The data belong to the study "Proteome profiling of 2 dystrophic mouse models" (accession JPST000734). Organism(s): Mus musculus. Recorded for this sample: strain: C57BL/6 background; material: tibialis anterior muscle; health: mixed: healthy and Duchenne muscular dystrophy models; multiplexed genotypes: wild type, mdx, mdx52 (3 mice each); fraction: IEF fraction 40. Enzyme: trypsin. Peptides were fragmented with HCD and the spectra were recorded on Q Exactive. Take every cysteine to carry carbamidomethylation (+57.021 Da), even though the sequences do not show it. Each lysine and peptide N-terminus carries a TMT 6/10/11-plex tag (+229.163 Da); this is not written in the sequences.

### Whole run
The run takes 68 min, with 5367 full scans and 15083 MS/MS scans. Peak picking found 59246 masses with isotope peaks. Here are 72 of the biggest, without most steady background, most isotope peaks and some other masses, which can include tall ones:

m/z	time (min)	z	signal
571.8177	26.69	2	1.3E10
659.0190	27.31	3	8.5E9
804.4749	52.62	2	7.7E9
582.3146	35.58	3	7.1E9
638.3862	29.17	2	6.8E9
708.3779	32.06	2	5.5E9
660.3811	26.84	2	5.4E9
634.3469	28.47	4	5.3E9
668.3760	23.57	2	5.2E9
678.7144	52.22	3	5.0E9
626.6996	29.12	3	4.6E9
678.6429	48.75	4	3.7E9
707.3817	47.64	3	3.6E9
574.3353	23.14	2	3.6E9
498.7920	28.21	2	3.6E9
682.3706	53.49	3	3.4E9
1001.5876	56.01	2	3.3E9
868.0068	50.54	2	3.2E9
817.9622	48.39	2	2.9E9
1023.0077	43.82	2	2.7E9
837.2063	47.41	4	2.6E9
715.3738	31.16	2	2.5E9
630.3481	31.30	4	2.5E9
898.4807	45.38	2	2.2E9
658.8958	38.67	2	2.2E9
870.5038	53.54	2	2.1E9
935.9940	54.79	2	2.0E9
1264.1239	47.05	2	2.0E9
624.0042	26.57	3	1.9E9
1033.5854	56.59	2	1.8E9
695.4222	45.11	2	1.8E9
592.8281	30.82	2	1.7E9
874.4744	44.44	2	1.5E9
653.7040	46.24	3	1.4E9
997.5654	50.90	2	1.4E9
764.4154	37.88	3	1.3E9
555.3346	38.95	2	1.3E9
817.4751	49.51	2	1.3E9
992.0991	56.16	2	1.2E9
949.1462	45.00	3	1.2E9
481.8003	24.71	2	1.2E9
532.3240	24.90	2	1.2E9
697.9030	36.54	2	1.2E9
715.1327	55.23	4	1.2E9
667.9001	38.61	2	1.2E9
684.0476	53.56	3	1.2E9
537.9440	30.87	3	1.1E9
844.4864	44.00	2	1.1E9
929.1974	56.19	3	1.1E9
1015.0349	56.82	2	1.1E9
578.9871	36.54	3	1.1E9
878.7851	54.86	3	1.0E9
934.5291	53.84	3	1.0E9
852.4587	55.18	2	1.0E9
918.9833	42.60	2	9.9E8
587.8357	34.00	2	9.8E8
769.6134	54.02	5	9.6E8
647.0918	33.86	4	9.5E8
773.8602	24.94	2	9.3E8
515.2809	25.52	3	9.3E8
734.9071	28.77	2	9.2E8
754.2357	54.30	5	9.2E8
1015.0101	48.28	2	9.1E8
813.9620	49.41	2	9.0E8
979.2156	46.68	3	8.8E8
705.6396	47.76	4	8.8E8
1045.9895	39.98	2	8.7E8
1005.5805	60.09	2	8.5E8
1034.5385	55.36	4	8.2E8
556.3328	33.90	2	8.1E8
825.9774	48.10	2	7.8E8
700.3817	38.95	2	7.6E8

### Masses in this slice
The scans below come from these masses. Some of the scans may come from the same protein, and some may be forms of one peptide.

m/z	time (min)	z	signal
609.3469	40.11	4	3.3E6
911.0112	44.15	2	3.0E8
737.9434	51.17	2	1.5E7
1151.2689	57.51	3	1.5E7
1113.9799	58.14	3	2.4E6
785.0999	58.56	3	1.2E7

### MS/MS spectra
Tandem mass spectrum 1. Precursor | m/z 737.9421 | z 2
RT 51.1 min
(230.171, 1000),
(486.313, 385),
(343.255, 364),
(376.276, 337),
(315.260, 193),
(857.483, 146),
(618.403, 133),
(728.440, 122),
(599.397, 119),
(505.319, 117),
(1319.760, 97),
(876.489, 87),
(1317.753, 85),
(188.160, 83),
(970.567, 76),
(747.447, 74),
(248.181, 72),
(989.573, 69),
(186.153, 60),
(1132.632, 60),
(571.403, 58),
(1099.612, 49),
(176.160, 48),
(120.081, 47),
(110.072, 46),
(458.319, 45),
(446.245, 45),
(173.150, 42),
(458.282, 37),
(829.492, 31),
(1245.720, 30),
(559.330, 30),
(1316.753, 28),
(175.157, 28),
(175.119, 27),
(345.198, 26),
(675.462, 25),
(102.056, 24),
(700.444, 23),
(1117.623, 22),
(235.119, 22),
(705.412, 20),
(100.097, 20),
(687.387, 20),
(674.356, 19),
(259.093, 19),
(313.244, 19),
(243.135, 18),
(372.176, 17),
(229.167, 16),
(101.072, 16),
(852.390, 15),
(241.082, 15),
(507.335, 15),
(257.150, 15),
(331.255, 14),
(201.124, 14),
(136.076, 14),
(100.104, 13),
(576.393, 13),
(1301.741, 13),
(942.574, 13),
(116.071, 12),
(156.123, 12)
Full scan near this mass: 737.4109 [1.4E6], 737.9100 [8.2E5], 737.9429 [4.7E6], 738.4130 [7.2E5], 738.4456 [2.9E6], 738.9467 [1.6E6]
Assignment: LE[Methyl]IEELEK - strong, 90%
Peaks accounted for: 102.056 [imm E]; 230.171 [intact tag]; 241.082 [int(EE-H2O)]; 243.135 [int(IE)]; 257.150 [int(E[Methyl]I)]; 259.093 [int(EE)]; 315.260 [a1]; 343.255 [b1]; 372.176 [int(IEE)]; 376.276 [y1]; 458.319 [a2]; 486.313 [b2]; 505.319 [y2]; 571.403 [a3]; 599.397 [b3]; 618.403 [y3]; 700.444 [a4]; 728.440 [b4]; 747.447 [y4]; 829.492 [a5]; 857.483 [b5]; 876.489 [y5]; 942.574 [a6]; 970.567 [b6]; 989.573 [y6]; 1099.612 [b7]; 1132.632 [y7]

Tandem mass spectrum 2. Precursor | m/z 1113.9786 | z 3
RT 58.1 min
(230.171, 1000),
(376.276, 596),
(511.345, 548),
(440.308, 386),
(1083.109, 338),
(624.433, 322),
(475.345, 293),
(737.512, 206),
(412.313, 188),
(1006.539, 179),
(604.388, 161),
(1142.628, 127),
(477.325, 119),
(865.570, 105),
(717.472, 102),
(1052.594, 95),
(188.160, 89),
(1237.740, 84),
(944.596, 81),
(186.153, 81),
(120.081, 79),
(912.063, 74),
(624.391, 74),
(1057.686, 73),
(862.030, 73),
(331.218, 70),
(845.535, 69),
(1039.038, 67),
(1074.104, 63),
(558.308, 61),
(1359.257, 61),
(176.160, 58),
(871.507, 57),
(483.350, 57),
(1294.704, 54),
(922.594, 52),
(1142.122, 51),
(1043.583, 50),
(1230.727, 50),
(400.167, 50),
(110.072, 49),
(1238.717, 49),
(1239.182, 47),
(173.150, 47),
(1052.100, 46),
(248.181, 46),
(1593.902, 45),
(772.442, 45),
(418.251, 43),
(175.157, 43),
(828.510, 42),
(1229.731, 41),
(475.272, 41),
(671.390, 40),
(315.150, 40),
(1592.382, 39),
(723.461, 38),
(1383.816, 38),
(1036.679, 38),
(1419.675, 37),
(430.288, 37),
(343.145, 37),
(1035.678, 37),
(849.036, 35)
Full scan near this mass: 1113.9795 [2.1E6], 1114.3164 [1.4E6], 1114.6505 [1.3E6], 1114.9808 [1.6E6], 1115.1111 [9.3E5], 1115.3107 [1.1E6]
Assignment: PIAILQGLSDQKVCEGDIVQLEVK - very strong, 99%
Peaks accounted for: 230.171 [intact tag]; 376.276 [y1]; 412.313 [a2]; 440.308 [b2]; 475.345 [y2]; 483.350 [a3]; 511.345 [b3]; 604.388 [y3]; 624.433 [b4]; 717.472 [y4]; 737.512 [b5]; 828.510 [y5-NH3]; 845.535 [y5]; 862.030 [b12++]; 865.570 [b6]; 922.594 [b7]; 944.596 [y6]; 1035.678 [b8]; 1036.679 [b8 iso1]; 1043.583 [y14-NH3++]; 1052.100 [y14++]; 1052.594 [y14++ iso1]; 1057.686 [y7]; 1142.122 [b17++]; 1142.628 [b17++ iso1]; 1229.731 [y9]; 1230.727 [y9 iso1]; 1237.740 [b10]

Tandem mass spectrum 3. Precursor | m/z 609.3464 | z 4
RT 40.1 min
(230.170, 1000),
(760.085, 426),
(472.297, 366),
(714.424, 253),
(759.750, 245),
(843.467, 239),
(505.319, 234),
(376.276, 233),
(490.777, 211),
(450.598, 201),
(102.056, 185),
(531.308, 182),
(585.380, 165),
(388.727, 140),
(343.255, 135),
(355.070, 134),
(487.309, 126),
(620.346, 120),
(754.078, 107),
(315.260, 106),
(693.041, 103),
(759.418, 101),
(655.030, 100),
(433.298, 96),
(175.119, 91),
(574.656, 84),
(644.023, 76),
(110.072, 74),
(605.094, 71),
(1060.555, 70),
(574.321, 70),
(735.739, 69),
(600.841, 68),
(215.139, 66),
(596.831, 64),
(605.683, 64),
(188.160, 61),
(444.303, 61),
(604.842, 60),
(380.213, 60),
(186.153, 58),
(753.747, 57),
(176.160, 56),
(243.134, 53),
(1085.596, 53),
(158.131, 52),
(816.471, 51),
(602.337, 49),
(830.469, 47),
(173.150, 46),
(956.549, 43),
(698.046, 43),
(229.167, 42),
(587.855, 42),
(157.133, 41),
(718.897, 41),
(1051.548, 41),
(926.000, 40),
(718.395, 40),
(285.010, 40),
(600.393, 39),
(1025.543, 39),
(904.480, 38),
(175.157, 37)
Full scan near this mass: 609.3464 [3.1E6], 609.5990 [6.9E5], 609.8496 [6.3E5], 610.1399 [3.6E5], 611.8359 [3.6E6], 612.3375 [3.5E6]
Against scan 1, the neutral mass is about 959.49 Da heavier. Recurring here: that scan's b1, y1 and y2.
Assignment: LEIEELEKSERDEK - very strong, 99%
Peaks accounted for: 102.056 [imm E]; 215.139 [int(EI-CO)]; 230.170 [intact tag]; 243.134 [int(EI)]; 315.260 [a1]; 343.255 [b1]; 376.276 [y1]; 380.213 [y4-NH3++]; 388.727 [y4++]; 444.303 [a2]; 450.598 [y7+++]; 472.297 [b2]; 487.309 [y2-H2O]; 505.319 [y2]; 531.308 [y9+++]; 574.321 [y10+++]; 574.656 [y10+++ iso1]; 585.380 [b3]; 600.393 [int(LEK)]; 602.337 [y3-H2O]; 604.842 [p-H2O++++]; 605.094 [p-NH3++++]; 605.683 [b11+++]; 620.346 [y3]; 644.023 [b12+++]; 655.030 [y12+++]; 698.046 [y13+++]; 714.424 [b4]; 759.418 [y4-NH3]; 843.467 [b5]; 956.549 [b6]; 1085.596 [b7]

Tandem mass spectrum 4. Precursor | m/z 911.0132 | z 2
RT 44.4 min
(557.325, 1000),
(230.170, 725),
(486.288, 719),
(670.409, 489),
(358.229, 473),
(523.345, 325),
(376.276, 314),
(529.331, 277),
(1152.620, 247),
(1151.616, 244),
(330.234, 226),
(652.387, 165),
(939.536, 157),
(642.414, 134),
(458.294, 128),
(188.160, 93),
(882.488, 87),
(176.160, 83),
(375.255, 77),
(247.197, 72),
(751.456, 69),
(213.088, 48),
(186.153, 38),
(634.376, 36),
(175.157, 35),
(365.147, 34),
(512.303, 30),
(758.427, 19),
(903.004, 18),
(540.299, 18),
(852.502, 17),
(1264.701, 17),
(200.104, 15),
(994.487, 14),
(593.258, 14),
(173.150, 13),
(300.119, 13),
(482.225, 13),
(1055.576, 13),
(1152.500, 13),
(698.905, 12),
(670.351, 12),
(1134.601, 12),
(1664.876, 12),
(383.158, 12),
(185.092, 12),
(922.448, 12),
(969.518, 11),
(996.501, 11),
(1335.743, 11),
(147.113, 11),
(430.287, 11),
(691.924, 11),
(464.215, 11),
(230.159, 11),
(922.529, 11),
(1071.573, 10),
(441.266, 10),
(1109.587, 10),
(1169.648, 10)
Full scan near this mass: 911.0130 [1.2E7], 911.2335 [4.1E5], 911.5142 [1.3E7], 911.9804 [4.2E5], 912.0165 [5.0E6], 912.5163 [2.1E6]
Assignment: QQAIPDSTVEFK - very strong, 99%
Peaks accounted for: 185.092 [int(PD-CO)]; 200.104 [int(QA)]; 213.088 [int(PD)]; 230.170 [intact tag]; 300.119 [int(PDS)]; 330.234 [a1]; 358.229 [b1]; 376.276 [y1]; 458.294 [a2]; 486.288 [b2]; 523.345 [y2]; 529.331 [a3]; 540.299 [b3-NH3]; 557.325 [b3]; 634.376 [y3-H2O]; 642.414 [a4]; 652.387 [y3]; 670.409 [b4]; 751.456 [y4]; 852.502 [y5]; 882.488 [b6]; 939.536 [y6]; 969.518 [b7]; 1151.616 [y8]; 1152.620 [b9-NH3]; 1169.648 [b9]; 1264.701 [y9]; 1335.743 [y10]

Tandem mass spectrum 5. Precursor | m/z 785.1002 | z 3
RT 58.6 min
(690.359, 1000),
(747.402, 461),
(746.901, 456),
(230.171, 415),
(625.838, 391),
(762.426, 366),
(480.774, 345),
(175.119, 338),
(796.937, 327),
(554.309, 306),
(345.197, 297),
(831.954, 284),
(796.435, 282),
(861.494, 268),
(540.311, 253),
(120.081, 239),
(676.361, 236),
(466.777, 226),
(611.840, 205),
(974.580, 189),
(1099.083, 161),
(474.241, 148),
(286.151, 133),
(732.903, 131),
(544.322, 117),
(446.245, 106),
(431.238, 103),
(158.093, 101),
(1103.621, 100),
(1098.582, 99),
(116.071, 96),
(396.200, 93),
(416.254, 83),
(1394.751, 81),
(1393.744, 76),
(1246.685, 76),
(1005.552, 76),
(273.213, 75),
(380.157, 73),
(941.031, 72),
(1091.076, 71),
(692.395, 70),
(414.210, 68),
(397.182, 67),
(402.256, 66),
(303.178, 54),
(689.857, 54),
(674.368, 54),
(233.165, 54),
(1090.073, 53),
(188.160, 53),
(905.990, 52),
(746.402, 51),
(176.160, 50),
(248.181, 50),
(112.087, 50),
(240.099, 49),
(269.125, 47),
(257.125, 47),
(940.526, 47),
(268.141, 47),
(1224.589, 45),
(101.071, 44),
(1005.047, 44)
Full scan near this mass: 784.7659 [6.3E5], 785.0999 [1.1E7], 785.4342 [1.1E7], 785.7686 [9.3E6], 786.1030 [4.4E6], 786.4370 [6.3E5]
Assignment: DEKEFE[Methyl]ELVAFIQQR - strong, 90%
Peaks accounted for: 101.071 [imm Q]; 112.087 [imm R-NH3]; 120.081 [imm F]; 158.093 [y1-NH3]; 175.119 [y1]; 230.171 [intact tag]; 257.125 [int(QQ)]; 286.151 [y2-NH3]; 303.178 [y2]; 345.197 [b1]; 414.210 [y3-NH3]; 416.254 [b3++]; 431.238 [y3]; 446.245 [a2]; 474.241 [b2]; 480.774 [b4++]; 544.322 [y4]; 554.309 [b5++]; 625.838 [b6++]; 674.368 [y5-NH3]; 690.359 [b7++]; 746.901 [b8++]; 747.402 [b8++ iso1]; 762.426 [y6]; 796.435 [b9++]; 796.937 [b9++ iso1]; 831.954 [b10++]; 861.494 [y7]; 940.526 [y13++]; 941.031 [y13++ iso1]; 974.580 [y8]; 1005.047 [y14++]; 1005.552 [y14++ iso1]; 1103.621 [y9]; 1246.685 [y10]; 1393.744 [y11]; 1394.751 [y11 iso1]

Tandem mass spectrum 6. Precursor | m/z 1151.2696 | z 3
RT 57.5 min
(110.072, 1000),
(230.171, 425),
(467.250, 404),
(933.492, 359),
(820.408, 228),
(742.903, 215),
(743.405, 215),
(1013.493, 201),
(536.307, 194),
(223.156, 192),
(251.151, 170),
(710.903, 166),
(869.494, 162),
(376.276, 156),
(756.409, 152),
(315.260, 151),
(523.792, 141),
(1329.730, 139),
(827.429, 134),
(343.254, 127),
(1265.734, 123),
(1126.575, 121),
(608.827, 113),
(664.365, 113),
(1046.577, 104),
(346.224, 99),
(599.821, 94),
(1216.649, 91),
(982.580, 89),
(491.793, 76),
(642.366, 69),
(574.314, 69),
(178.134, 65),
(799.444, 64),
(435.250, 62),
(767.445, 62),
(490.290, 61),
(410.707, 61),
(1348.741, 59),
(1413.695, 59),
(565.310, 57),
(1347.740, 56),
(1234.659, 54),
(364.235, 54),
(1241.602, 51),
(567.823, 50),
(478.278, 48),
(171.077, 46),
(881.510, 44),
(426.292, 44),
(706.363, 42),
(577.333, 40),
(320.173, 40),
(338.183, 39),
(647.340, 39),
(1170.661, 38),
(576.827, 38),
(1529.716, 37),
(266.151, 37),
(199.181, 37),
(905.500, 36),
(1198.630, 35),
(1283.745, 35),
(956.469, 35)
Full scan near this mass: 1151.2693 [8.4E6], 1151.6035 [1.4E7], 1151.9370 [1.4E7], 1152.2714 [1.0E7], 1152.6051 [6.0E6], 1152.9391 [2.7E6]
Assignment: IM[Oxidation]SENLLTSIHILNVDTADIGEYQCK - very strong, 99%
Peaks accounted for: 110.072 [imm H]; 223.156 [int(IH-CO)]; 230.171 [intact tag]; 251.151 [int(IH)]; 315.260 [a1]; 320.173 [int(SIH-H2O)]; 338.183 [int(SIH)]; 343.254 [b1]; 364.235 [int(IHI)]; 376.276 [y1]; 426.292 [b2-CH4SO]; 478.278 [int(HILN)]; 490.290 [b2]; 536.307 [y2]; 642.366 [b4-CH4SO]; 647.340 [y3-NH3]; 664.365 [y3]; 706.363 [b4]; 742.903 [b11++]; 743.405 [b11++ iso1]; 756.409 [b5-CH4SO]; 799.444 [b12++]; 820.408 [b5]; 827.429 [y4]; 869.494 [b6-CH4SO]; 905.500 [a6]; 933.492 [b6]; 956.469 [y5]; 982.580 [b7-CH4SO]; 1013.493 [y6]; 1046.577 [b7]; 1126.575 [y7]; 1170.661 [b9-CH4SO]; 1216.649 [b9-H2O]; 1234.659 [b9]; 1241.602 [y8]; 1283.745 [b10-CH4SO]; 1329.730 [b10-H2O]; 1347.740 [b10]; 1348.741 [b10 iso1]; 1413.695 [y10]

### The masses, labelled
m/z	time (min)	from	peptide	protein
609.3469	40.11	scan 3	LEIEELEKSERDEK	Ttn
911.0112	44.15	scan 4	QQAIPDSTVEFK	Ttn
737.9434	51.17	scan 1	LE[Methyl]IEELEK	Ttn
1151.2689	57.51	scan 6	IM[Oxidation]SENLLTSIHILNVDTADIGEYQCK	Ttn
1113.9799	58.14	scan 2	PIAILQGLSDQKVCEGDIVQLEVK	Ttn
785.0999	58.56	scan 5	DEKEFE[Methyl]ELVAFIQQR	Ttn

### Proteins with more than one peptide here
- Scans 1, 2, 3, 4, 5 and 6: 6 peptides of Titin (Ttn, A2ASS6). These scans cover residues 2361-2384, 6227-6238, 8335-8360 and 9512-9537 of its 35213 residues.